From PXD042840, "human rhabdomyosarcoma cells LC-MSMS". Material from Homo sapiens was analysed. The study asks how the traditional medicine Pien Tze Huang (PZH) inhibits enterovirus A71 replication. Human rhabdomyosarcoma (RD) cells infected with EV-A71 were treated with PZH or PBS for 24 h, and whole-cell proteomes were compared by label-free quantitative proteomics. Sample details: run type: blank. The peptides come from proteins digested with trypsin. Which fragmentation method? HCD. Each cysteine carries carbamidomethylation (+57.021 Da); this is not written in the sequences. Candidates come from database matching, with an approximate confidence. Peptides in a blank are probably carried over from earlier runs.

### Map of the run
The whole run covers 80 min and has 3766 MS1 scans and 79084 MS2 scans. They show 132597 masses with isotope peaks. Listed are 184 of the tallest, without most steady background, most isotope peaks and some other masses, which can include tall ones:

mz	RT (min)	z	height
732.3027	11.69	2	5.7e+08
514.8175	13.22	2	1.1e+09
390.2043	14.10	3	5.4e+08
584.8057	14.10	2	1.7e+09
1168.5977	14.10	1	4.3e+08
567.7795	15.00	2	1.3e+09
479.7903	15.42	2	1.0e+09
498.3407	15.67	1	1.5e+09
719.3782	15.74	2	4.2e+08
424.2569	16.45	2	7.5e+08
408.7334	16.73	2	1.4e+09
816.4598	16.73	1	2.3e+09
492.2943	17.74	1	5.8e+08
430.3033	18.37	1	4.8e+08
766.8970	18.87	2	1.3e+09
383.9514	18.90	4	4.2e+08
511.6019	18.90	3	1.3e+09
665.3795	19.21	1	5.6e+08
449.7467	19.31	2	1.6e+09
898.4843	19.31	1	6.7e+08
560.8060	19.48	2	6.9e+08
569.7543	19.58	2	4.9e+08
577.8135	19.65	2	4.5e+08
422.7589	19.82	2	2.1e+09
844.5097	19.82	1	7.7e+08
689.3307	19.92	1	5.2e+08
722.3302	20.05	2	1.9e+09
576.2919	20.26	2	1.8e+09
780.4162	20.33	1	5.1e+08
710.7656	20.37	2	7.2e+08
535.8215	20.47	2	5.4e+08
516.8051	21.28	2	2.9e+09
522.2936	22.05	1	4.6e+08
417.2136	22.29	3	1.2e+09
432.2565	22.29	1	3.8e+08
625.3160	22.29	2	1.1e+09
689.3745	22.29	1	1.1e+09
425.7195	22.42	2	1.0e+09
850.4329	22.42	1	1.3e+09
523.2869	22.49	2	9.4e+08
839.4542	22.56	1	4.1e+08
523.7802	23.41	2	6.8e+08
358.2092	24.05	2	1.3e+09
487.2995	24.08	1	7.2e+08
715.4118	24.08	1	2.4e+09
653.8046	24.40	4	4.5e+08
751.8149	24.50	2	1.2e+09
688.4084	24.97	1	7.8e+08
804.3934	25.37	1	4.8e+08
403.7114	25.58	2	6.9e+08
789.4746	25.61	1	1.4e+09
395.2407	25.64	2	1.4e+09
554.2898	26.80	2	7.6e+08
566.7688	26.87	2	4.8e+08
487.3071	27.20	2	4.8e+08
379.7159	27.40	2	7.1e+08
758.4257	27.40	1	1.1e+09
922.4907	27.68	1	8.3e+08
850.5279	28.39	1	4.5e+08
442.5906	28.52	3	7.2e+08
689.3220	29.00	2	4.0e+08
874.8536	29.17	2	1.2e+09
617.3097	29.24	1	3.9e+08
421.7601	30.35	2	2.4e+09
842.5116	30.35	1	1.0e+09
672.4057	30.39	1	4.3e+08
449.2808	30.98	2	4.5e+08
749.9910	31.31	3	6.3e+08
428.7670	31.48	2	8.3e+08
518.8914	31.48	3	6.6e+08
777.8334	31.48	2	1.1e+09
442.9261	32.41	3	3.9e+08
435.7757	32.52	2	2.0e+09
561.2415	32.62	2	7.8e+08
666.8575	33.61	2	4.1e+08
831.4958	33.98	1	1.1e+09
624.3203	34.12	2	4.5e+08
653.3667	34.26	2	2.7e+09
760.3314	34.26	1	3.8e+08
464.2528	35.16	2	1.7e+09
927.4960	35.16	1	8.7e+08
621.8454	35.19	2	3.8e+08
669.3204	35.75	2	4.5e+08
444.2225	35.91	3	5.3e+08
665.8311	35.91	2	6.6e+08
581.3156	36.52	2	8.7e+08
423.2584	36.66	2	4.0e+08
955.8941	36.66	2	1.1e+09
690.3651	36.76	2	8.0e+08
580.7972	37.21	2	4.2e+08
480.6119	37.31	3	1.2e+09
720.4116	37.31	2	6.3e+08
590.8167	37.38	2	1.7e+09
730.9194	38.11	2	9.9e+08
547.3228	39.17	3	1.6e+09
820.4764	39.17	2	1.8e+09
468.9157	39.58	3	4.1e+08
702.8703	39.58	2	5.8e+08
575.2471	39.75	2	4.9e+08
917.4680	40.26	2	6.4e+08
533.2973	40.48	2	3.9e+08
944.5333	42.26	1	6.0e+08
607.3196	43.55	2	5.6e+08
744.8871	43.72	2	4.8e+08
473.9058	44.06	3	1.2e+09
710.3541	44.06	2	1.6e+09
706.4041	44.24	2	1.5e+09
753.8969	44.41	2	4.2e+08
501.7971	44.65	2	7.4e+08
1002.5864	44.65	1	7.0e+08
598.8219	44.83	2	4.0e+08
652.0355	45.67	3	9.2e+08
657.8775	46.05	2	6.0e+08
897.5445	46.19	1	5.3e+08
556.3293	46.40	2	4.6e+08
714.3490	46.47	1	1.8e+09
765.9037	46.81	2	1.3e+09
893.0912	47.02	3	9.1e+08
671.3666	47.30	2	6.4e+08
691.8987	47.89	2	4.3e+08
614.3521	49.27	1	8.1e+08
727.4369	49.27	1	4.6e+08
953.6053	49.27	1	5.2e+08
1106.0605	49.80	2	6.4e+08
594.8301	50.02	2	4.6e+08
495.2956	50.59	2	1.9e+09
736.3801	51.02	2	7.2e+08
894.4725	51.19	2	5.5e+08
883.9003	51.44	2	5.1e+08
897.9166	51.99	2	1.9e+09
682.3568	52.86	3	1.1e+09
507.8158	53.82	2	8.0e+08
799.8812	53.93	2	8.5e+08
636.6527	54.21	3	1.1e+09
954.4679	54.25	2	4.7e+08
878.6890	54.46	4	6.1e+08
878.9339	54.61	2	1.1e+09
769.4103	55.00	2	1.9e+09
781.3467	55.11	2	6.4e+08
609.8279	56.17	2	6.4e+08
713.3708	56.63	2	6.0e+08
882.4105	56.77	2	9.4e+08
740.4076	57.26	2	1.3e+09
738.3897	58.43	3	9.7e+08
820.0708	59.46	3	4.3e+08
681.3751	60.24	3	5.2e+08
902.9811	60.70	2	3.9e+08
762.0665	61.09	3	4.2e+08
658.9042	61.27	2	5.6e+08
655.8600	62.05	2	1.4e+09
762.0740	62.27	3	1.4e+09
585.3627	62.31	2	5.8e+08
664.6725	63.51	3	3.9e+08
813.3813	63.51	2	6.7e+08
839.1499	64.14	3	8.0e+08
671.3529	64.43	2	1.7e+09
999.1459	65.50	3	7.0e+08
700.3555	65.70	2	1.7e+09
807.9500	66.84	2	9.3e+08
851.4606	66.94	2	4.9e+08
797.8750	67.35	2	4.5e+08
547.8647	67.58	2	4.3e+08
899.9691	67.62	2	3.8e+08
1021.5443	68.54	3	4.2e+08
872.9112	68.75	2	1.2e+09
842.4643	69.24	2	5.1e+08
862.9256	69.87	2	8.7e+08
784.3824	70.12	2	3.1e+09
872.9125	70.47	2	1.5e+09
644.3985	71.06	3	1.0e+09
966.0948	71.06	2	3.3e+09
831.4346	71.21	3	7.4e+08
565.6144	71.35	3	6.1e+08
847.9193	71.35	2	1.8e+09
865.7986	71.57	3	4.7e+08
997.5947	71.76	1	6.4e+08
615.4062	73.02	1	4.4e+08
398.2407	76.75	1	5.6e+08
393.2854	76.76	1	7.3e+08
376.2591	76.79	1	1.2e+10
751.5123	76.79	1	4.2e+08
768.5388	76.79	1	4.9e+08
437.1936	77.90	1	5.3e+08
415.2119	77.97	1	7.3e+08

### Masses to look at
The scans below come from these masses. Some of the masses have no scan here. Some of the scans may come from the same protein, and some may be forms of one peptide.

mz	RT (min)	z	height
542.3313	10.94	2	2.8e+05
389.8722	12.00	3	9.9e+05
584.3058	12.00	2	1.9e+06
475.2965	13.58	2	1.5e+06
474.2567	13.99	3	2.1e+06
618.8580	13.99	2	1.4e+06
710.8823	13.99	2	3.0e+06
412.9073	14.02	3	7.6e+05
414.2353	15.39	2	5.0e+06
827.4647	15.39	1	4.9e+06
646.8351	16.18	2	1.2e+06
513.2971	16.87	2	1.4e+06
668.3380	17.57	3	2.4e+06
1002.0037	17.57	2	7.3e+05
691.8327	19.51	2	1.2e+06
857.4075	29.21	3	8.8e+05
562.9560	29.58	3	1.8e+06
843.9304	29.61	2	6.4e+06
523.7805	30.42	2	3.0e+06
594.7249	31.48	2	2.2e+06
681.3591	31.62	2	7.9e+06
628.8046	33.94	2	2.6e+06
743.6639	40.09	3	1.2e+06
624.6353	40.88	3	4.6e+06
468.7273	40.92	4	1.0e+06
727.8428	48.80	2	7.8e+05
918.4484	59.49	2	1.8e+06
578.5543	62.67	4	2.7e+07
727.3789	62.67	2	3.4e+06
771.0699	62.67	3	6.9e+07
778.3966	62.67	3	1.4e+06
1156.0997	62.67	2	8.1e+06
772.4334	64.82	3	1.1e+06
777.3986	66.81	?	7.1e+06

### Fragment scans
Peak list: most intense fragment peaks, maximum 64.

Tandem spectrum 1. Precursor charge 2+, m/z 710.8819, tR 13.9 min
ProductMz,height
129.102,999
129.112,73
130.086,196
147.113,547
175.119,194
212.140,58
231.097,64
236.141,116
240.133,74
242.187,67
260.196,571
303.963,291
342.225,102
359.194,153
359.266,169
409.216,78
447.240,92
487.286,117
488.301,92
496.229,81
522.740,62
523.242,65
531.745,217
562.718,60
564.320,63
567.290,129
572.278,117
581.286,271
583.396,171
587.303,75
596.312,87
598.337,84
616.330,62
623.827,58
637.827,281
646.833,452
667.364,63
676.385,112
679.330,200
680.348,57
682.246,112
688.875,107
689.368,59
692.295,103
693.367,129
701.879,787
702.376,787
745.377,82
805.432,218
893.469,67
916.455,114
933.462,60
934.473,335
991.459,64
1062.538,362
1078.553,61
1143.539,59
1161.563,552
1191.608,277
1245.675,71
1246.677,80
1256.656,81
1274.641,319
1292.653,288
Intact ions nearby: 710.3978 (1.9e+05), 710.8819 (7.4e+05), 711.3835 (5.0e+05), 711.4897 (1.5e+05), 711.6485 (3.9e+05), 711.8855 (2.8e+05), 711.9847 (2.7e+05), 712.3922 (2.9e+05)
Peak annotations: y1 +K at 147.113, y2 +L at 260.196, y3 +V at 359.266, y6 +STE at 676.385, y7 +E at 805.432, y8 +E at 934.473, y10 +EK at 1191.608, y10++ at 596.312, y11 +T at 1292.653, y11++ at 646.833, b3 +KTE at 359.194, b4 +K at 487.286, b5 +E at 616.330, b6 +E at 745.377, b8 +ST at 933.462, b9++ +E at 531.745, b10 +V at 1161.563, b10++ at 581.286, b11 +L at 1274.641, b11++ at 637.827, y1-H2O at 129.102, y1-NH3 at 130.086, y2-H2O at 242.187, y8-H2O at 916.455, y10-H2O++ at 587.303, b2-H2O at 212.140, b9-H2O++ at 522.740, b9-NH3++ at 523.242, b10-H2O at 1143.539, b10-H2O++ at 572.278, p-H2O++ at 701.879, int TE at 231.097, p-H2O++ isotope at 702.376
Candidate: KTEKEESTEVLK (very high, 99%)
From: Calpastatin (CAST, P20810)

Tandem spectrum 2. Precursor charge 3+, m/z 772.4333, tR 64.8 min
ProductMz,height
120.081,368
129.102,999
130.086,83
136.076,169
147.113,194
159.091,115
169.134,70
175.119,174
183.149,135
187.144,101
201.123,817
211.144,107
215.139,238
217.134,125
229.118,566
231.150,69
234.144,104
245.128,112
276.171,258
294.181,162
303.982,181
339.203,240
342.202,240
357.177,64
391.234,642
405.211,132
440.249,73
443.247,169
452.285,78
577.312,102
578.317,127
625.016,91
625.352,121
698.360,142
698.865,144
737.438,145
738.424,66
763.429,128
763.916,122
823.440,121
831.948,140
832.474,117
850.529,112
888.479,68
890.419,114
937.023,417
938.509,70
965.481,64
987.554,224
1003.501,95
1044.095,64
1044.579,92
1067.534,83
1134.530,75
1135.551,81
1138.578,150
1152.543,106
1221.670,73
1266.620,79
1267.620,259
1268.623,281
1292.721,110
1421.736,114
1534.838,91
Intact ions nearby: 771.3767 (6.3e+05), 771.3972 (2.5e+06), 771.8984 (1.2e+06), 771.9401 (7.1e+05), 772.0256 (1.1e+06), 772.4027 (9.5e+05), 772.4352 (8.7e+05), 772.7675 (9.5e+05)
Peak annotations: y1 +K at 147.113, y2 +S at 234.144, y7 at 737.438, y8 +L at 850.529, y9 +H at 987.554, y11 +AY at 1221.670, y12 +A at 1292.721, y13 +E at 1421.736, y14 +I at 1534.838, y15++ +Q at 831.948, y16++ +I at 888.479, y17++ +P at 937.023, y19++ +LT at 1044.095, b2 +DI at 229.118, b3 +L at 342.202, b4 +T at 443.247, y1-H2O at 129.102, y1-NH3 at 130.086, y4-NH3++ at 215.139, y15-NH3++ at 823.440, b7-H2O at 763.429, a2 at 201.123, int PIQ at 339.203, int TPIQ at 440.249, int PIQI at 452.285, imm Y at 136.076
Candidate: DILTPIQIEAAYHLGPHVISK (very high, 99%)
From: Integrin alpha-4 (ITGA4, P13612)

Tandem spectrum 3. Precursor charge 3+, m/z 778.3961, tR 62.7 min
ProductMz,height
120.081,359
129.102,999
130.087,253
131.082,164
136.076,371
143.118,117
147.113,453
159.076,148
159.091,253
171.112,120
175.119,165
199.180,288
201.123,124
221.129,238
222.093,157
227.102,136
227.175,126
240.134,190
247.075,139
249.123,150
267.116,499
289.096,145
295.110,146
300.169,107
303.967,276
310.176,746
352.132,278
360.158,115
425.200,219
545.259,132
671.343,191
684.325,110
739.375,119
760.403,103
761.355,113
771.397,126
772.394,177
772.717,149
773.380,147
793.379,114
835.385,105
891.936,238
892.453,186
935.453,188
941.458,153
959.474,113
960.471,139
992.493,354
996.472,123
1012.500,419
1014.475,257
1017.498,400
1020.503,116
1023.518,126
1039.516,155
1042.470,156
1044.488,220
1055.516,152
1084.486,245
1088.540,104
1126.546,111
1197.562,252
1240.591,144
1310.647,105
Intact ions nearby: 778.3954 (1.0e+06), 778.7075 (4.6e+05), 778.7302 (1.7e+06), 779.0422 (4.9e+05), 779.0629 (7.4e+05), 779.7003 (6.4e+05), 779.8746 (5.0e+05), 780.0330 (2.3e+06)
Peak annotations: y1 +K at 147.113, y2 +Y at 310.176, y3 +D at 425.200, y8 at 992.493, y15++ at 959.474, y16++ +K at 1023.518, b2 +SA at 159.076, b11++ at 671.343, b17++ at 1012.500, y1-H2O at 129.102, y1-NH3 at 130.087, a2 at 131.082, p-H2O+++ at 772.394, p-NH3+++ at 772.717, imm F at 120.081, imm Y at 136.076, imm W at 159.091
Candidate: SAEKEISLWFKPEELVDYK, carrying a sodium ion in place of a proton (+21.982 Da) at an undetermined site (low, 40%)
From: Nucleoside diphosphate kinase B (NME2, P22392), if the peptide is right

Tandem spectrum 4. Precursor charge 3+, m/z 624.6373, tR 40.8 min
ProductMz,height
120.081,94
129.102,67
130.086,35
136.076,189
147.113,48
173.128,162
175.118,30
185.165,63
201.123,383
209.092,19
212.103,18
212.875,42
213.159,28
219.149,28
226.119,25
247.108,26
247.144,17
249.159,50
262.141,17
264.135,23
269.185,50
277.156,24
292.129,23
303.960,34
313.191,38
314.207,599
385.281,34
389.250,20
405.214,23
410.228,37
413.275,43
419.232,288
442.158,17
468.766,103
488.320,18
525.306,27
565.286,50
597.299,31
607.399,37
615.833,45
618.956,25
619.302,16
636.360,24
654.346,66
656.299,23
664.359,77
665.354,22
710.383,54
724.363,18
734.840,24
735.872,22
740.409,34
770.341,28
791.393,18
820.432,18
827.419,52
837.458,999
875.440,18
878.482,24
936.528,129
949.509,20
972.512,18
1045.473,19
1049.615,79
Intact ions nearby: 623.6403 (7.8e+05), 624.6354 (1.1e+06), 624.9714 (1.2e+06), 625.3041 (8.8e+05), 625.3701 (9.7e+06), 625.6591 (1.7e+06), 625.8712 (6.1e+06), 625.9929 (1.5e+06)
Peak annotations: y1 +K at 147.113, y2 +D at 262.141, y6 at 656.299, y7 +N at 770.341, y9 +FQ at 1045.473, b5 at 565.286, b6 +V at 664.359, b7 +Y at 827.419, b12++ at 734.840, y1-H2O at 129.102, y1-NH3 at 130.086, a6 at 636.360, p-NH3+++ at 618.956, imm F at 120.081, imm Y at 136.076
Candidate: RGFGFVYFQNHDAADK (high, 90%)
From: Heterogeneous nuclear ribonucleoprotein A0 (HNRNPA0, Q13151)
Probable second peptide in the scan: SLLVPDHVITR, 2+, precursor 625.37. Ions: y1 at 175.118, b2 at 201.123, b3 at 314.207, y3 at 389.250, b4 at 413.275, y4 at 488.320, y6 at 740.409, y7 at 837.458, y8 at 936.528, y9 at 1049.615

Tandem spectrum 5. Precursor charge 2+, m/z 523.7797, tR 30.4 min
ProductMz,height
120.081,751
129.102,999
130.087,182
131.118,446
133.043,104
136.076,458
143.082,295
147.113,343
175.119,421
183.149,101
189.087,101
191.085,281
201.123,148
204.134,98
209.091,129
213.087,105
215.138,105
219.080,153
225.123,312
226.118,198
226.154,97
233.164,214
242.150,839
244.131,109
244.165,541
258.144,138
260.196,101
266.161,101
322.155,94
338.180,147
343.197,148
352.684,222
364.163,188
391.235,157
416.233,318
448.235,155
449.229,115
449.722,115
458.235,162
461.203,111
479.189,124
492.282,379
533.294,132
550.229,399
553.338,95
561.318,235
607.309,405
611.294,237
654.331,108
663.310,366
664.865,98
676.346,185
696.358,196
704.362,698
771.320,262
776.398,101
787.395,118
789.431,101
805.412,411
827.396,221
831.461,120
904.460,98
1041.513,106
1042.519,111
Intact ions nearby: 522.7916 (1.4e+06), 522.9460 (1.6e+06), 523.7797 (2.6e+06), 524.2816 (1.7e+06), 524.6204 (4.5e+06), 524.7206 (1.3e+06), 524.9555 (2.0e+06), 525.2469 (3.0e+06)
Peak annotations: y1 +K at 147.113, y2 +P at 244.165, y3 +F at 391.235, y4 +T at 492.282, y5 +N[+0.9840] at 607.309, y6 +P at 704.362, y6++ at 352.684, y7 +T at 805.412, b2 +LQ at 242.150, b3 +T at 343.197, y1-H2O at 129.102, y1-NH3 at 130.087, y2-H2O at 226.154, y7-H2O at 787.395, y8-H2O++ at 458.235, b2-NH3 at 225.123, int PN[+0.9840]TF at 461.203, imm F at 120.081
Candidate: LQTPN[+0.9840]TFPK (very high, 99%)
From: Nucleolar and coiled-body phosphoprotein 1 (NOLC1, Q14978)

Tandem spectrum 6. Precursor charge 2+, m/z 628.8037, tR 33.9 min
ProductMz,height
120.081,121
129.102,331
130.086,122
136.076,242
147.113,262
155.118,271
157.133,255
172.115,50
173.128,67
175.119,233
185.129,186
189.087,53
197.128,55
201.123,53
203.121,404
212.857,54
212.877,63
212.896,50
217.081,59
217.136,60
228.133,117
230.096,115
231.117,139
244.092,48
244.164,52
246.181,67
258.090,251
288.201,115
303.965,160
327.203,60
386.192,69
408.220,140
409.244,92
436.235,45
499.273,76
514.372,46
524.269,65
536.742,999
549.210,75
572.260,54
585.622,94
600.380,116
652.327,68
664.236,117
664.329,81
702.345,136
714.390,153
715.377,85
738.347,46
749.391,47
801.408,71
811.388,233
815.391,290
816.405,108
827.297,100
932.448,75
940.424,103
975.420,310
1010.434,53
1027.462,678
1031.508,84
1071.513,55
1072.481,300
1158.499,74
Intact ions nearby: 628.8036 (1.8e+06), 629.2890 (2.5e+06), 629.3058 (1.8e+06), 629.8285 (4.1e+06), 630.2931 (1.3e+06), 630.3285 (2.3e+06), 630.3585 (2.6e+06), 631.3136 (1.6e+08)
Peak annotations: y1 +K at 147.113, y2 +V at 246.181, y3 +Y at 409.244, y4 +D at 524.269, y5 +Q at 652.327, y6 +Y at 815.391, y7 +C at 975.420, y8 +P at 1072.481, y8++ at 536.742, y9++ +A at 572.260, b2 +IA at 185.129, y1-H2O at 129.102, y1-NH3 at 130.086, a2 at 157.133, int PCYQ at 549.210, int PCYQD at 664.236, int PCYQDY at 827.297, imm Y at 136.076
Candidate: IAPCYQDYVK (very high, 99%)
From: Integrin alpha-4 (ITGA4, P13612)

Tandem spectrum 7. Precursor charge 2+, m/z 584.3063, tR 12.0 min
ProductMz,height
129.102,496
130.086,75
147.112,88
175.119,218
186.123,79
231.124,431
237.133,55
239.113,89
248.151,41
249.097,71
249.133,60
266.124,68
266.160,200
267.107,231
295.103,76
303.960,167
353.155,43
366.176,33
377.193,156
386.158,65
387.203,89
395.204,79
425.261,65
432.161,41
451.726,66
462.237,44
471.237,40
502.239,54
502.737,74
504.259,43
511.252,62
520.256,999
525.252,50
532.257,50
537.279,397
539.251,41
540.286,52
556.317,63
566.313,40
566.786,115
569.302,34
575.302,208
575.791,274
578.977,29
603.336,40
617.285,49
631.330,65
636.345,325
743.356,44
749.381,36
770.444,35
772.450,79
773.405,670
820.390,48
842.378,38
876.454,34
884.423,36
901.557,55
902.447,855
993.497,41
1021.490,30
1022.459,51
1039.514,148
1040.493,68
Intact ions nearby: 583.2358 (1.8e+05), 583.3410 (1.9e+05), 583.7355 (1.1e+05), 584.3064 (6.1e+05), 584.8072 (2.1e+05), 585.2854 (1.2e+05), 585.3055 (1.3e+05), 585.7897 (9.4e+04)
Peak annotations: y1 +R at 175.119, y5 at 537.279, y6 +V at 636.345, y7 +H at 773.405, y7++ at 387.203, y8 +E at 902.447, y8++ at 451.726, y9 +H at 1039.514, y9++ at 520.256, b2 +KH at 266.160, b3 +E at 395.204, b4 +H at 532.257, b5 +V at 631.330, b9 at 993.497, y8-H2O at 884.423, y9-H2O at 1021.490, y9-H2O++ at 511.252, b2-H2O at 248.151, b2-NH3 at 249.133, b3-H2O at 377.193, a5 at 603.336, p-H2O++ at 575.302, p-NH3++ at 575.791, int HV at 237.133, int HE-CO at 239.113, int HE-H2O at 249.097, int HE at 267.107, int EHV at 366.176
Candidate: KHEHVGSFAR (very high, 99%)
From: Elongin-A (ELOA, Q14241)

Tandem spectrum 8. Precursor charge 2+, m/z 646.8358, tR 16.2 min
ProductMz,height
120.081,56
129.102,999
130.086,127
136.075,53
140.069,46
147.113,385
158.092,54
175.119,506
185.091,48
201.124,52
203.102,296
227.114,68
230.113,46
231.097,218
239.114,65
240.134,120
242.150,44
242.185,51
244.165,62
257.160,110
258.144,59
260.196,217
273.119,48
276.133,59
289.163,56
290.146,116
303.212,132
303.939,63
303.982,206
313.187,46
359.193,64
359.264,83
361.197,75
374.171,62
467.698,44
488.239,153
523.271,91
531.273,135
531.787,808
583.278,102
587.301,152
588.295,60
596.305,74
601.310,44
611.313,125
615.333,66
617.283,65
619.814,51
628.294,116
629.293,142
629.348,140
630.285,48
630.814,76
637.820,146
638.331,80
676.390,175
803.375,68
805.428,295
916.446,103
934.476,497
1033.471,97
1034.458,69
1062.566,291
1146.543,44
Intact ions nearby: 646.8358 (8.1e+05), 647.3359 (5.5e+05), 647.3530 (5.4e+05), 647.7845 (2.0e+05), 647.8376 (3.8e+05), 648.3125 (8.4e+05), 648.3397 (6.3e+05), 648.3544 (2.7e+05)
Compared with scan 1, the neutral mass is about 128.09 Da lighter. Shared peaks include that scan's y1, y2, y3, y6, y7, y8 and y10++. Moved by the same mass, divided by the ion's charge: scan 1's b3 to 231.097 (b2 here), b4 to 359.193 (b3 here), b5 to 488.239 (b4 here), b6 to 617.283 (b5 here), b9++ to 467.698 (b8++ here).
Peak annotations: y1 +K at 147.113, y2 +L at 260.196, y3 +V at 359.264, y6 +STE at 676.390, y7 +E at 805.428, y8 +E at 934.476, y9 +K at 1062.566, y9++ at 531.787, y10++ +E at 596.305, b2 +TE at 231.097, b3 +K at 359.193, b4 +E at 488.239, b5 +E at 617.283, b8++ +STE at 467.698, b9 +V at 1033.471, b10 +L at 1146.543, y1-H2O at 129.102, y1-NH3 at 130.086, y2-H2O at 242.185, y8-H2O at 916.446, y9-NH3++ at 523.271, y10-H2O++ at 587.301, a2 at 203.102, p-H2O++ at 637.820, p-NH3++ at 638.331, int EK-H2O at 240.134, int EK at 258.144
Candidate: TEKEESTEVLK (very high, 99%)
From: Calpastatin (CAST, P20810)

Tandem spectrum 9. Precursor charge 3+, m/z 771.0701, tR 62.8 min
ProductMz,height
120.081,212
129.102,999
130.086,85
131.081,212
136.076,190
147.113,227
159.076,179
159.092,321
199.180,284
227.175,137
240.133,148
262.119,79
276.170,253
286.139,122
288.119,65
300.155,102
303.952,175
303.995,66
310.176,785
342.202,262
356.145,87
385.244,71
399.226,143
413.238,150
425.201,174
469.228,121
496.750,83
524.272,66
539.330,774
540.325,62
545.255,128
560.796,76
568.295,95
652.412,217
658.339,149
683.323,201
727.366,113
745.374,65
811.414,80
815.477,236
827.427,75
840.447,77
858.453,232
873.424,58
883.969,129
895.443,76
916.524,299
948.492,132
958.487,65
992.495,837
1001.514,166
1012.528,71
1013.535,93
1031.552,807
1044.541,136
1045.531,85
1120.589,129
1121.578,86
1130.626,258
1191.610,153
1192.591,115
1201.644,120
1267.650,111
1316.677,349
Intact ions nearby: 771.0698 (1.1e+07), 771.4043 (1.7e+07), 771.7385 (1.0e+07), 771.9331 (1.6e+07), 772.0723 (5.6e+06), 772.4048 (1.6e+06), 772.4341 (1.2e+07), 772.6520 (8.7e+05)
Peak annotations: y1 +K at 147.113, y2 +Y at 310.176, y3 +D at 425.201, y4 +V at 524.272, y7 +EEL at 895.443, y8 +P at 992.495, y8++ at 496.750, y9 +K at 1120.589, y9++ at 560.796, y10 +F at 1267.650, y11++ +W at 727.366, y13++ +SL at 827.427, y14++ +I at 883.969, y15++ +E at 948.492, y16++ +K at 1012.528, b2 +SA at 159.076, b3 +E at 288.119, b5 +KE at 545.255, b6 +I at 658.339, b7 +S at 745.374, b8 +L at 858.453, b9 +W at 1044.541, b10 +F at 1191.610, b17++ at 1001.514, y1-H2O at 129.102, y1-NH3 at 130.086, b8-H2O at 840.447, a2 at 131.081, int FK at 276.170, int PEE at 356.145, int PEEL at 469.228, int PEELV at 568.295, int PEELVD at 683.323, imm F at 120.081, imm Y at 136.076, imm W at 159.092
Candidate: SAEKEISLWFKPEELVDYK (very high, 99%)
From: Nucleoside diphosphate kinase B (NME2, P22392)
Probable second peptide in the scan: LLDAVDTYIPVPAR, 2+, precursor 771.93. Ions: b2 at 227.175, b3 at 342.202, b4 at 413.238, y5 at 539.330, y6 at 652.412, y7 at 815.477, y8 at 916.524, y9 at 1031.552, y10 at 1130.626, y12 at 1316.677

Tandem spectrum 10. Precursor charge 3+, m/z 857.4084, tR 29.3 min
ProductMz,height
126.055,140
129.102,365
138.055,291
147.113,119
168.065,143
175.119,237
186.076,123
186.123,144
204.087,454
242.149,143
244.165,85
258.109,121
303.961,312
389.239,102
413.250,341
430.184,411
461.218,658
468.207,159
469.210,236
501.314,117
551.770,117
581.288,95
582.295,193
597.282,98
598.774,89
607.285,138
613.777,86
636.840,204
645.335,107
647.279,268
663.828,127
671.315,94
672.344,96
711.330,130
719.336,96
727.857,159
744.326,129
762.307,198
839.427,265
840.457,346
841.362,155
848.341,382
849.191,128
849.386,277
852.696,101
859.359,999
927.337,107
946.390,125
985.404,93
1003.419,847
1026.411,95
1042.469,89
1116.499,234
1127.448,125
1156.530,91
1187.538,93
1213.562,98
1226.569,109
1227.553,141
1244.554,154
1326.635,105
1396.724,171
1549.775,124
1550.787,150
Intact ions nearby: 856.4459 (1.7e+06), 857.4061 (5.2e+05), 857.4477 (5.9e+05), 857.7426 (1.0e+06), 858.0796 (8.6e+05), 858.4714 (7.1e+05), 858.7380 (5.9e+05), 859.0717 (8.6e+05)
Peak annotations: y1 +K at 147.113, y4 +PCG at 461.218, y6 +GE at 647.279, y7 +N[+0.9840] at 762.307, y8 +P at 859.359, y8++ at 430.184, y9 +S at 946.390, y10 +G at 1003.419, y11 +L at 1116.499, y12 +Q at 1244.554, b4 at 413.250, b11 at 1213.562, b11++ at 607.285, b12 +L at 1326.635, b12++ at 663.828, b13++ +Q at 727.857, y1-H2O at 129.102, y2-H2O at 186.123, y10-H2O at 985.404, y12-H2O++ at 613.777, b11-NH3++ at 598.774, b13-NH3++ at 719.336, b14-H2O at 1549.775, int QL at 242.149, int EQ at 258.109, b14-H2O isotope at 1550.787
Candidate: IGKNPGQTCEQLQLGSPN[+0.9840]GEPCGK (high, 90%)
From: Integrin alpha-4 (ITGA4, P13612)

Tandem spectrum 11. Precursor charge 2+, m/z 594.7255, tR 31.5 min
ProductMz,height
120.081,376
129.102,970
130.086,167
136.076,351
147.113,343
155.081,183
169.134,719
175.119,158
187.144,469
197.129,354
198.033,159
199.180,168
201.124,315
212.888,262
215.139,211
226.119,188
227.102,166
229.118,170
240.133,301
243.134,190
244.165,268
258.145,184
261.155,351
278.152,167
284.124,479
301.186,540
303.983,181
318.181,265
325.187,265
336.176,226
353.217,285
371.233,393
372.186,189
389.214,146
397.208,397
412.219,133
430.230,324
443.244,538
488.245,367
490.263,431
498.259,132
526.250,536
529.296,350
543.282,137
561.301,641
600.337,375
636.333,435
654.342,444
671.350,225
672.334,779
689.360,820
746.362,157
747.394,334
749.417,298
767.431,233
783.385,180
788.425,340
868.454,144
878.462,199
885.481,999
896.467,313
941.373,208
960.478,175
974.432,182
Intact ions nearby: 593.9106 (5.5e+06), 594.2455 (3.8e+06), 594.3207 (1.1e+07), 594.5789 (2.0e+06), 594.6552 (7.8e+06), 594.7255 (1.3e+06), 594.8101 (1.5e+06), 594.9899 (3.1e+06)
Peak annotations: y7 at 941.373, imm Y at 136.076
Candidate: SCAHDWVYE, carrying a sodium ion in place of a proton (+21.982 Da) at an undetermined site (very low, 30%)
From: Nucleoside diphosphate kinase B (NME2, P22392) (or a close relative), if the peptide is right

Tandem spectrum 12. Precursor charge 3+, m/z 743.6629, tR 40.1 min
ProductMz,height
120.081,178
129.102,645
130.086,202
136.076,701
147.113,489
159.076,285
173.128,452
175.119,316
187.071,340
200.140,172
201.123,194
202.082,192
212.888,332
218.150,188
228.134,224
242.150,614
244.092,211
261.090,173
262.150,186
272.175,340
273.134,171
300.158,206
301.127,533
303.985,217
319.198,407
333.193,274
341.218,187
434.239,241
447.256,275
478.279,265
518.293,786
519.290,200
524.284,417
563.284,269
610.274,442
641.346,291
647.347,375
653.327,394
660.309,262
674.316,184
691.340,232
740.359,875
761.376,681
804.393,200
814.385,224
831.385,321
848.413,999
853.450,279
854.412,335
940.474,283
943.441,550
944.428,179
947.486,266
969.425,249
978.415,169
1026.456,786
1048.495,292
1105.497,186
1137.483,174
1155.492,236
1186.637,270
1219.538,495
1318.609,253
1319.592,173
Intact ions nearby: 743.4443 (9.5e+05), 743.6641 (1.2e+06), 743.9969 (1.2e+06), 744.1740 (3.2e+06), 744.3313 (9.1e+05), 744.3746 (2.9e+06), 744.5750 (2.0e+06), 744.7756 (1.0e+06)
Peak annotations: y1 +K at 147.113, y2 +W at 333.193, y3 +T at 434.239, y4 +E at 563.284, y5 +Q at 691.340, y6 +Y at 854.412, y7 +D at 969.425, y8 +G at 1026.456, y9 +E at 1155.492, b2 +DA at 187.071, b3 +L at 300.158, b7 at 814.385, b8 +E at 943.441, y1-H2O at 129.102, y1-NH3 at 130.086, y5-NH3 at 674.316, y9-H2O at 1137.483, a2 at 159.076, imm Y at 136.076
Candidate: DALQKEEEMEGDYQETWK (very high, 99%)
From: Elongin-A (ELOA, Q14241)

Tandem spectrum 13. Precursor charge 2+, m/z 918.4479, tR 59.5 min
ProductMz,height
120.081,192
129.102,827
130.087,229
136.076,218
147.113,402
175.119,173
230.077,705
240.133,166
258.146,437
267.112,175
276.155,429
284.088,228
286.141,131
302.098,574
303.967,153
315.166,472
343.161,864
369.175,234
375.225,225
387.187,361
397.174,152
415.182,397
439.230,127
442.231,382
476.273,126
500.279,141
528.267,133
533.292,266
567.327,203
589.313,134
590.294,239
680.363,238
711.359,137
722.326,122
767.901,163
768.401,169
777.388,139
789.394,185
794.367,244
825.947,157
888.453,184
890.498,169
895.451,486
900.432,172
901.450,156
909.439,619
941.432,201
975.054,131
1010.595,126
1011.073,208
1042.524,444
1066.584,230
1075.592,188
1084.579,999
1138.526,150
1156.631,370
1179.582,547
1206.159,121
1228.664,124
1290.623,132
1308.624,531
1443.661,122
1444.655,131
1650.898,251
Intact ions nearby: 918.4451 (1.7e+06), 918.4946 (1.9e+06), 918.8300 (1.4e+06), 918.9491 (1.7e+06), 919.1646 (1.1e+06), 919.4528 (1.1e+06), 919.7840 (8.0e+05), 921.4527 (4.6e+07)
Peak annotations: y1 +K at 147.113, y2 +E at 276.155, y3 +V at 375.225, y4 +T at 476.273, y5 +G at 533.292, y6 +F at 680.363, y8 +SQ at 895.451, y9 +F at 1042.524, y10 +H at 1179.582, y10++ at 590.294, y11 +E at 1308.624, y12++ +I at 711.359, y13++ +L at 767.901, b3 +EGD at 302.098, b4 +L at 415.182, b5 +I at 528.267, b7 +EH at 794.367, b8 +F at 941.432, y1-H2O at 129.102, y1-NH3 at 130.087, y2-H2O at 258.146, y8-H2O++ at 439.230, y11-H2O at 1290.623, b3-H2O at 284.088, b4-H2O at 397.174, b10-H2O at 1138.526, b13-H2O at 1443.661, b13-NH3 at 1444.655, b13-H2O++ at 722.326, a4 at 387.187, p-H2O++ at 909.439, int GDL at 286.141, imm F at 120.081, y13++ isotope at 768.401
Candidate: EGDLIEHFSQFGTVEK (very high, 99%)
From: Heterogeneous nuclear ribonucleoprotein A0 (HNRNPA0, Q13151)

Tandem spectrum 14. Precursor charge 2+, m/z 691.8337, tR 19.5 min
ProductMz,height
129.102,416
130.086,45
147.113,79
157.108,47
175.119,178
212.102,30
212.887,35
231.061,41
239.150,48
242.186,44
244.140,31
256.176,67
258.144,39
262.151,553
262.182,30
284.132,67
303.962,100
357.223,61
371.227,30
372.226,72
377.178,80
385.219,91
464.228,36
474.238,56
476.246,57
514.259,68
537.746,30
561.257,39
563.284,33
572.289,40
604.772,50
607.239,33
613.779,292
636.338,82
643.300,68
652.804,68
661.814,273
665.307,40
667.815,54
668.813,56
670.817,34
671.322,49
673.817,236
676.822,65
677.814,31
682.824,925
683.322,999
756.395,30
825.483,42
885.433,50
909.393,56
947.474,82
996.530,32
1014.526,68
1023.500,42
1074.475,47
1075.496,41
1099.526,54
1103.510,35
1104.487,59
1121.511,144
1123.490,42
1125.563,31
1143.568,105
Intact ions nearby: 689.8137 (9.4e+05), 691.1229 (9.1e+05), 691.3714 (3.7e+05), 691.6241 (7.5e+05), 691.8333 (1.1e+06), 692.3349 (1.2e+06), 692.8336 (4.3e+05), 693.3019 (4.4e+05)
Peak annotations: y1 +R at 175.119, y2 +S at 262.151, y3 +D at 377.178, y4 +V at 476.246, b2 +VR at 256.176, b3 +E at 385.219, b4 +E at 514.259, b5 +E at 643.300, b6 +I at 756.395, b9 +E[+21.9819]VD at 1121.511, b9++ at 561.257, b10++ +S at 604.772, y1-H2O at 157.108, y2-H2O at 244.140, b2-NH3 at 239.150, b9-H2O at 1103.510, b9-NH3 at 1104.487, a3 at 357.223, p-H2O++ at 682.824, p-NH3++ at 683.322
Candidate: VREEEIEVDSR, carrying a sodium ion in place of a proton (+21.982 Da) at an undetermined site (high, 90%)
From: Nucleolar and coiled-body phosphoprotein 1 (NOLC1, Q14978)

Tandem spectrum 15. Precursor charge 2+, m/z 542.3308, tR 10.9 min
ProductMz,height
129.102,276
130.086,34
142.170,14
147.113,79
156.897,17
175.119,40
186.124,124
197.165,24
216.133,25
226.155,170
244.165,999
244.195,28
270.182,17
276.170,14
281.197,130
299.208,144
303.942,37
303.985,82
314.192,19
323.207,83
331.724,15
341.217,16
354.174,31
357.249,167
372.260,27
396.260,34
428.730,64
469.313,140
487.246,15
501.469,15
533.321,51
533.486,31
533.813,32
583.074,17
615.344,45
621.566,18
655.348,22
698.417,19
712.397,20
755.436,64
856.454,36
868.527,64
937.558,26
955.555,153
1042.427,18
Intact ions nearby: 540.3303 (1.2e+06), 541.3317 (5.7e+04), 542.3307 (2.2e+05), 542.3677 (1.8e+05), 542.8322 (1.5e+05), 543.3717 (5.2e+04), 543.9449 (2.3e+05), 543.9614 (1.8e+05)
Peak annotations: y1 +K at 147.113, y3 +PK at 372.260, y4 +P at 469.313, y6 +TQ at 698.417, y7 +G at 755.436, y8 +L at 868.527, y9 +S at 955.555, b2 +KS at 216.133, b6 at 615.344, b7 +P at 712.397, y1-H2O at 129.102, y1-NH3 at 130.086, p-H2O++ at 533.321, p-NH3++ at 533.813, int PPK at 323.207
Candidate: KSLGTQPPKK (very high, 98%)
From: Nucleolar and coiled-body phosphoprotein 1 (NOLC1, Q14978)

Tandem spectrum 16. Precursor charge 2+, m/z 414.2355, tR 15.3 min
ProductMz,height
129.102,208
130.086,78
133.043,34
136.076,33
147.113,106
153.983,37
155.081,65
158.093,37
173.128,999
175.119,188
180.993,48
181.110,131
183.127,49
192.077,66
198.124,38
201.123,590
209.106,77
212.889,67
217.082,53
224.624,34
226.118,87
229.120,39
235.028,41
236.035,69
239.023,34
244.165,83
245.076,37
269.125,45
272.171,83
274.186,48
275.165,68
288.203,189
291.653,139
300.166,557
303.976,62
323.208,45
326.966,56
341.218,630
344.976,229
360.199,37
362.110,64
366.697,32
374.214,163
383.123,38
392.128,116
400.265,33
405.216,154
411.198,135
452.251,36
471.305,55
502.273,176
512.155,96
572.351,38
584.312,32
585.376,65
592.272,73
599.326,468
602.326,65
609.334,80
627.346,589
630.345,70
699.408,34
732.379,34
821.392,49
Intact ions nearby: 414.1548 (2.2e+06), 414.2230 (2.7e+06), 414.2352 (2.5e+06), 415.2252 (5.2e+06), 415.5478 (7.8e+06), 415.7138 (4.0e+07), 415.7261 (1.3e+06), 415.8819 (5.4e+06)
Peak annotations: y1 +K at 147.113, y2 +P at 244.165, y3 +P at 341.218, y6 +GTQ at 627.346, b2 +SL at 201.123, y1-H2O at 129.102, y1-NH3 at 130.086, y3-H2O at 323.208, y4-NH3 at 452.251, y6-H2O at 609.334, a2 at 173.128
Candidate: SLGTQPPK (high, 90%)
From: Nucleolar and coiled-body phosphoprotein 1 (NOLC1, Q14978)

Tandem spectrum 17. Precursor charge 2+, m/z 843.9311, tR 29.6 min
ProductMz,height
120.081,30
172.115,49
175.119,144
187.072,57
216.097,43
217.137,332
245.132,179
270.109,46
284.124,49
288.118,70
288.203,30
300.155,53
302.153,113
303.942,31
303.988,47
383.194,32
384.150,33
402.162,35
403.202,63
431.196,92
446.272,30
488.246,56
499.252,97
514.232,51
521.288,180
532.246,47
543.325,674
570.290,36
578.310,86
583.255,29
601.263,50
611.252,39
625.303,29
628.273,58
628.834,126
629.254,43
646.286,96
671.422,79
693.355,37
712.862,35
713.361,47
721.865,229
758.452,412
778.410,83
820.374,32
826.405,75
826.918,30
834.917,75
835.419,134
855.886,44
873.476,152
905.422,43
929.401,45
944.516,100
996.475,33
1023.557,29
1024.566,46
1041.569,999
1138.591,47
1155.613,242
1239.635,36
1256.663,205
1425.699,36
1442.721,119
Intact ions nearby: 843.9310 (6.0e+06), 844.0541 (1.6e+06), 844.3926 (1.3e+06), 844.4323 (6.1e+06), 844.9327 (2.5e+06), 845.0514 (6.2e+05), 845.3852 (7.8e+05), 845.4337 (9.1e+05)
Peak annotations: y1 +R at 175.119, y2 +I at 288.203, y4 +GT at 446.272, y5 +P at 543.325, y6 +K at 671.422, y7 +S at 758.452, y8 +D at 873.476, y9 +A at 944.516, y10 +P at 1041.569, y10++ at 521.288, y11 +N at 1155.613, y11++ at 578.310, y12 +T at 1256.663, y12++ at 628.834, y13++ +E at 693.355, y14 +G at 1442.721, y14++ at 721.865, y15++ +L at 778.410, b2 +ML at 245.132, b3 +G at 302.153, b4 +E at 431.196, b5 +T at 532.246, b6 +N at 646.286, b9 +PAD at 929.401, y10-H2O at 1023.557, y11-NH3 at 1138.591, y12-NH3 at 1239.635, y14-NH3 at 1425.699, y14-H2O++ at 712.862, b5-H2O at 514.232, b6-H2O at 628.273, b6-NH3 at 629.254, a2 at 217.137, a4 at 403.202, p-H2O++ at 834.917, p-NH3++ at 835.419, int GE at 187.072, int TN at 216.097, int GET-H2O at 270.109, int PAD at 284.124, int GET at 288.118, int LGE at 300.155, int GETN at 402.162, int PADSK at 499.252, y14-H2O++ isotope at 713.361
Candidate: MLGETNPADSKPGTIR (very high, 99%)
From: Nucleoside diphosphate kinase B (NME2, P22392) (or a close relative)

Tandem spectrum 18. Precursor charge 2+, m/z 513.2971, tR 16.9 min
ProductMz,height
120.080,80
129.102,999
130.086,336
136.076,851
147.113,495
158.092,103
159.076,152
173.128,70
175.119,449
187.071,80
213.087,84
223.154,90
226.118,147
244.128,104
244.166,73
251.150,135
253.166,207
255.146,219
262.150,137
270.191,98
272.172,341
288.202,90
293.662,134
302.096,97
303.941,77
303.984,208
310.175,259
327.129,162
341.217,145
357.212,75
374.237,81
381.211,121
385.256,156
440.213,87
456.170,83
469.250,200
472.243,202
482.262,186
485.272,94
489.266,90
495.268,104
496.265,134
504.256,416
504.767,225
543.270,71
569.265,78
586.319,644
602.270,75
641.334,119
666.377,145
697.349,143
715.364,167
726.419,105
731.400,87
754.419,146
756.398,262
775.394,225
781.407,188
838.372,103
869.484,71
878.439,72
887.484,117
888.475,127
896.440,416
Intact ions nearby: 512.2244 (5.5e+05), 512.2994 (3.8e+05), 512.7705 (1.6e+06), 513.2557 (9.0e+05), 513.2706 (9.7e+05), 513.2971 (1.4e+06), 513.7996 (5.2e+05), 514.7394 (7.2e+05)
Peak annotations: y1 +R at 175.119, y2 +P at 272.172, y3 +L at 385.256, y6 +ENQ at 756.398, b2 +LR at 270.191, b5 +ENQ at 641.334, b6 +L at 754.419, y1-NH3 at 158.092, y2-NH3 at 255.146, b2-NH3 at 253.166, b4-H2O at 495.268
Candidate: LRENQLPR (high, 95%)
From: DNA-directed RNA polymerases I, II, and III subunit RPABC1 (POLR2E, P19388)
Probable second peptide in the scan: KDDAITAYK, 2+, precursor 512.77. Ions: y1 at 147.113, b2 at 244.128, y2 at 310.175, y3 at 381.211, y4 at 482.262, y6 at 666.377, b7 at 715.364, y7 at 781.407, y8 at 896.440

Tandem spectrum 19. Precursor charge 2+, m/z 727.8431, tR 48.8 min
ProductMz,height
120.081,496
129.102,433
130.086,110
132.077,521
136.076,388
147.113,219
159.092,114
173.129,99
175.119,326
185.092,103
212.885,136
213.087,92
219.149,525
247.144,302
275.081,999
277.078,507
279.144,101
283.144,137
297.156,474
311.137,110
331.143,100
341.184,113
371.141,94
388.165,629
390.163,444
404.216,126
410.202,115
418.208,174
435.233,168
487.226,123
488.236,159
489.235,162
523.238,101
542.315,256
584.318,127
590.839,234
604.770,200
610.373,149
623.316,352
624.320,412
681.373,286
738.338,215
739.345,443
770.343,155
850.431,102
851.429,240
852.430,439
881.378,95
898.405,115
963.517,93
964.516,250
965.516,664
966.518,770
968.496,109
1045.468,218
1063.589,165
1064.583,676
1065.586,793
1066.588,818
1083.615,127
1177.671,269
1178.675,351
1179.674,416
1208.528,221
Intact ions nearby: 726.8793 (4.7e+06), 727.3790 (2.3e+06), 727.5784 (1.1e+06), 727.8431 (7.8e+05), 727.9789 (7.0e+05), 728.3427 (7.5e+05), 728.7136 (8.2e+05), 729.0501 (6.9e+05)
Compared with scan 4, the neutral mass is about 417.22 Da lighter. Recurring here: scan 4's y1, y7 and y9. Moved by the same mass: that scan's b6 to 247.144 (b2 here).
Peak annotations: y1 +K at 147.113, y4 +AAD at 404.216, y7 +NHD at 770.343, y8 +Q at 898.405, y9 +F at 1045.468, y9++ at 523.238, y10 +Y at 1208.528, y10++ at 604.770, b2 +FV at 247.144, y1-H2O at 129.102, y1-NH3 at 130.086, y8-NH3 at 881.378, a2 at 219.149, imm F at 120.081, imm Y at 136.076
Candidate: FVYFQNHDAADK (high, 90%)
From: Heterogeneous nuclear ribonucleoprotein A0 (HNRNPA0, Q13151)

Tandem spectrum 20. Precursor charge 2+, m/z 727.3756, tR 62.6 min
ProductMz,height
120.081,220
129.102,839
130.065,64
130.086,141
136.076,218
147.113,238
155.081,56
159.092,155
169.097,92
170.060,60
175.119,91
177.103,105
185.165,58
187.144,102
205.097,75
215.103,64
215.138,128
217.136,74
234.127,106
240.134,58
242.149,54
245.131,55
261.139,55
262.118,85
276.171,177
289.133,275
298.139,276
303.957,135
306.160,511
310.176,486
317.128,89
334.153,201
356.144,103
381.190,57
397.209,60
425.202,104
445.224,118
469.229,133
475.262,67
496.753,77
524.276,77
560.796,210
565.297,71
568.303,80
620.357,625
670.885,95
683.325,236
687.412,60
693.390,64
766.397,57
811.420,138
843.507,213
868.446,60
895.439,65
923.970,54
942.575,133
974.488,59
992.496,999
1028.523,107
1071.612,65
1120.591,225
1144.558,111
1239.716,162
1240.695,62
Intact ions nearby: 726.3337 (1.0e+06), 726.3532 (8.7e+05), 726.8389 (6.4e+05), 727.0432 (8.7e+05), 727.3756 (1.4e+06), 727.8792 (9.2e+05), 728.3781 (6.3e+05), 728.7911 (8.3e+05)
Compared with scan 9, the neutral mass is about 857.45 Da lighter. Shared peaks include that scan's y2, y3, y4, y7, y8, y8++, y9 and y9++. Shifted by that mass: that scan's b10 to 334.153 (b2 here).
Peak annotations: y1 +K at 147.113, y2 +Y at 310.176, y3 +D at 425.202, y4 +V at 524.276, y6 +EL at 766.397, y7 +E at 895.439, y8 +P at 992.496, y8++ at 496.753, y9 +K at 1120.591, y9++ at 560.796, b2 +WF at 334.153, b9 at 1144.558, y1-H2O at 129.102, y1-NH3 at 130.086, y8-H2O at 974.488, b3-NH3 at 445.224, a2 at 306.160, int VD at 215.103, int FK at 276.171, int PEE at 356.144, int PEEL at 469.229, int PEELVD at 683.325, imm F at 120.081, imm Y at 136.076, imm W at 159.092
Candidate: WFKPEELVDYK (very high, 99%)
From: Nucleoside diphosphate kinase B (NME2, P22392)

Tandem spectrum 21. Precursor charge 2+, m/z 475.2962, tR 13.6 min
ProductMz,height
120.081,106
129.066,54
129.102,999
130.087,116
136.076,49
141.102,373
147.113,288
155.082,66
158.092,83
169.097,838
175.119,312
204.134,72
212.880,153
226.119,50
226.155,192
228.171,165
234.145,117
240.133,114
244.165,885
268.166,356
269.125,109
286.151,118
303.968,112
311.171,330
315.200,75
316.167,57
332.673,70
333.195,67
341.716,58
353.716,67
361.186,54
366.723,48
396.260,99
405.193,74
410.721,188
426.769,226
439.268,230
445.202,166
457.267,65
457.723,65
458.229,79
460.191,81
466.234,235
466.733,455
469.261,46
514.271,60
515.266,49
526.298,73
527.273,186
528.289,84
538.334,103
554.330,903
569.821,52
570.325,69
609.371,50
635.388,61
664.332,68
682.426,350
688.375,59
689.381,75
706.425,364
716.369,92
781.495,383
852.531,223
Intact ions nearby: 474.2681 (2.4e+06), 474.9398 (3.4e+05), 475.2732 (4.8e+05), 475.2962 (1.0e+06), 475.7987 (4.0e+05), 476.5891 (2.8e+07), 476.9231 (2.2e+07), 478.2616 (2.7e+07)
Peak annotations: y1 +K at 147.113, y2 +P at 244.165, y3 +A at 315.200, y6 +PAA at 554.330, y7 +K at 682.426, y7++ at 341.716, y8 +V at 781.495, y9 +A at 852.531, y9++ at 426.769, b2 +PA at 169.097, b3 +V at 268.166, b4 +K at 396.260, b7 +PAA at 635.388, b8 +A at 706.425, b8++ at 353.716, y1-H2O at 129.102, y1-NH3 at 130.087, y2-H2O at 226.155, a2 at 141.102, int VK at 228.171, int PAA at 240.133, int PAAA at 311.171
Candidate: PAVKPAAAPK (very high, 99%)
From: Nucleolar and coiled-body phosphoprotein 1 (NOLC1, Q14978)

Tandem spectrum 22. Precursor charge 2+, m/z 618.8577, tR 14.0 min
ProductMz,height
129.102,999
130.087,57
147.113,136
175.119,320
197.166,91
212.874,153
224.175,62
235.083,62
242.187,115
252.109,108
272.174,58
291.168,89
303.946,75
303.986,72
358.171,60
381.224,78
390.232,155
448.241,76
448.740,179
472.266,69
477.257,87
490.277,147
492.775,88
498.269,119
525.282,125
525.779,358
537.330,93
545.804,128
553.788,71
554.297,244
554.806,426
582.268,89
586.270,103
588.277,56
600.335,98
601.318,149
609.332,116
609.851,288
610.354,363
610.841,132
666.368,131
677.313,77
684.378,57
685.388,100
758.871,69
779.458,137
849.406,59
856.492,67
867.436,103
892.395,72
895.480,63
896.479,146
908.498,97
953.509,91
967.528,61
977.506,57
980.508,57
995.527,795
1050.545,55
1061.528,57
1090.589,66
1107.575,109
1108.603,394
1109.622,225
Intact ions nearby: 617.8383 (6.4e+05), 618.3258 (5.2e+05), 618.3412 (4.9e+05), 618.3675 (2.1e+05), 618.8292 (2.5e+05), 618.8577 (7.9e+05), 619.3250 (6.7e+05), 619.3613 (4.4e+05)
Peak annotations: y1 +K at 147.113, y3 +PH at 381.224, y4 +R at 537.330, y5 +E at 666.368, y6 +L at 779.458, y6++ at 390.232, y7 +E at 908.498, y8 +S at 995.527, y8++ at 498.269, y9 +L at 1108.603, y9++ at 554.806, b2 +KL at 242.187, b7 at 856.492, b9 +PH at 1090.589, b9++ at 545.804, y1-H2O at 129.102, y1-NH3 at 130.087, y8-H2O at 977.506, b2-H2O at 224.175, p-H2O++ at 609.851, p-NH3++ at 610.354
Candidate: KLSELERPHK (very high, 99%)
From: Elongin-A (ELOA, Q14241)

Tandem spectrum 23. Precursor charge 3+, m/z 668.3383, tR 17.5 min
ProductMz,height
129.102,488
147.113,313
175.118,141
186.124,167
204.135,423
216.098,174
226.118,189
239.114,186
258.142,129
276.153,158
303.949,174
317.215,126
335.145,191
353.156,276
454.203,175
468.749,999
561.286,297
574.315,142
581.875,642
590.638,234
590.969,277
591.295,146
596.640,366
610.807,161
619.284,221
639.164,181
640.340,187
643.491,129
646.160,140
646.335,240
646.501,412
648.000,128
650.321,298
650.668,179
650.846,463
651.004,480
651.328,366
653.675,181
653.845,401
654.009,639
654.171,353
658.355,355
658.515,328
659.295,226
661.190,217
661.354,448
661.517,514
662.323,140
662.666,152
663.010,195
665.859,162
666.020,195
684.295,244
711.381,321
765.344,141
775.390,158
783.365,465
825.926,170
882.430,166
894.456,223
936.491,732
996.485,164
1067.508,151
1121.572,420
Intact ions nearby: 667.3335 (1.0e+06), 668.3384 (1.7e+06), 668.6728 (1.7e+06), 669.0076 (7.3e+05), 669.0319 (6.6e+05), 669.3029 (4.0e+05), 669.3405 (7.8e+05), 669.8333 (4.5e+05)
Peak annotations: y1 +K at 147.113, y2 +G at 204.135, y3 +I at 317.215, y5 +EQ at 574.315, y6 +H at 711.381, y8 +PQ at 936.491, y8++ at 468.749, y11 +GGA at 1121.572, y11++ at 561.286, y16++ at 825.926, y17++ +H at 894.456, y17+++ at 596.640, b2 +SQ at 216.098, b3 +H at 353.156, b4 +T at 454.203, b6 +TE at 684.295, b7 +V at 783.365, b8 +V at 882.430, b10 +GG at 996.485, b11 +A at 1067.508, y1-H2O at 129.102, y2-H2O at 186.124, b3-H2O at 335.145, b7-H2O at 765.344, p-NH3+++ at 662.666, int GAP at 226.118
Candidate: SQHTTEVVGGAPQHEQIGK (very high, 99%)
From: Integrin alpha-4 (ITGA4, P13612)

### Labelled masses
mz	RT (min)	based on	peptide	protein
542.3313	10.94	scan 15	KSLGTQPPKK	NOLC1
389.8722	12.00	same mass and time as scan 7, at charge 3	KHEHVGSFAR	ELOA
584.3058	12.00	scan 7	KHEHVGSFAR	ELOA
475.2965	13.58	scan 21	PAVKPAAAPK	NOLC1
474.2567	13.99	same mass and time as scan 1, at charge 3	KTEKEESTEVLK	CAST
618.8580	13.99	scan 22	KLSELERPHK	ELOA
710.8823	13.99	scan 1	KTEKEESTEVLK	CAST
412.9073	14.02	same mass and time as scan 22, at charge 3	KLSELERPHK	ELOA
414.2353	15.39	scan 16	SLGTQPPK	NOLC1
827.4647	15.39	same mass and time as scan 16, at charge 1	SLGTQPPK	NOLC1
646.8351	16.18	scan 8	TEKEESTEVLK	CAST
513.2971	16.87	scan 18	LRENQLPR	POLR2E
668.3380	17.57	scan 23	SQHTTEVVGGAPQHEQIGK	ITGA4
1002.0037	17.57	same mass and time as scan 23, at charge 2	SQHTTEVVGGAPQHEQIGK	ITGA4
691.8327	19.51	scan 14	VREEEIEVDSR, carrying a sodium ion in place of a proton (+21.982 Da) at an undetermined site	NOLC1
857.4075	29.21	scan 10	IGKNPGQTCEQLQLGSPN[+0.9840]GEPCGK	ITGA4
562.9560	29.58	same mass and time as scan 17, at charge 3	MLGETNPADSKPGTIR	NME2 (or a close relative)
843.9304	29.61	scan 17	MLGETNPADSKPGTIR	NME2 (or a close relative)
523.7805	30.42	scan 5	LQTPN[+0.9840]TFPK	NOLC1
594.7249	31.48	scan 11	SCAHDWVYE plus a sodium ion in place of a proton (+21.982 Da), site not determined (only a guess)	NME2 (or a close relative), if the peptide is right
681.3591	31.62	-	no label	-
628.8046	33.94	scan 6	IAPCYQDYVK	ITGA4
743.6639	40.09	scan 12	DALQKEEEMEGDYQETWK	ELOA
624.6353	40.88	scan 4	RGFGFVYFQNHDAADK	HNRNPA0
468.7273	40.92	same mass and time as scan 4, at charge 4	RGFGFVYFQNHDAADK	HNRNPA0
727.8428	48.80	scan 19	FVYFQNHDAADK	HNRNPA0
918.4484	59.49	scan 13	EGDLIEHFSQFGTVEK	HNRNPA0
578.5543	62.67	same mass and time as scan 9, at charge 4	SAEKEISLWFKPEELVDYK	NME2
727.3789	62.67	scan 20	WFKPEELVDYK	NME2
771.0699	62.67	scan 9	SAEKEISLWFKPEELVDYK	NME2
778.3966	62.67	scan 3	SAEKEISLWFKPEELVDYK + a sodium ion in place of a proton (+21.982 Da) (site open) (only a guess)	NME2, if the peptide is right
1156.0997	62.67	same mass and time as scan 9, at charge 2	SAEKEISLWFKPEELVDYK	NME2
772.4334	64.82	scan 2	DILTPIQIEAAYHLGPHVISK	ITGA4
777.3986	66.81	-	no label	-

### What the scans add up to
- Scans 1 and 8: 2 peptides of Calpastatin (CAST, P20810). These scans cover residues 250-261 of its 708 residues.
- Scans 2, 6, 10 and 23: 4 peptides of Integrin alpha-4 (ITGA4, P13612). These scans cover residues 93-116, 180-189, 262-280 and 570-590 of its 1032 residues.
- Scans 4, 13 and 19: 3 peptides of Heterogeneous nuclear ribonucleoprotein A0 (HNRNPA0, Q13151). These scans cover residues 111-126 and 139-154 of its 305 residues.
- Scans 5, 14, 15, 16 and 21: 5 peptides of Nucleolar and coiled-body phosphoprotein 1 (NOLC1, Q14978). These scans cover residues 302-311, 398-407, 605-613 and 628-638 of its 699 residues.
- Scans 7, 12 and 22: 3 peptides of Elongin-A (ELOA, Q14241). These scans cover residues 57-66, 100-117 and 135-144 of its 772 residues.
- Scans 9, 17 and 20: 3 peptides of Nucleoside diphosphate kinase B (NME2, P22392). These scans cover residues 90-105 and 125-143 of its 152 residues. 1 of the peptides could also come from a close relative. Scans 3 and 11 may belong here too.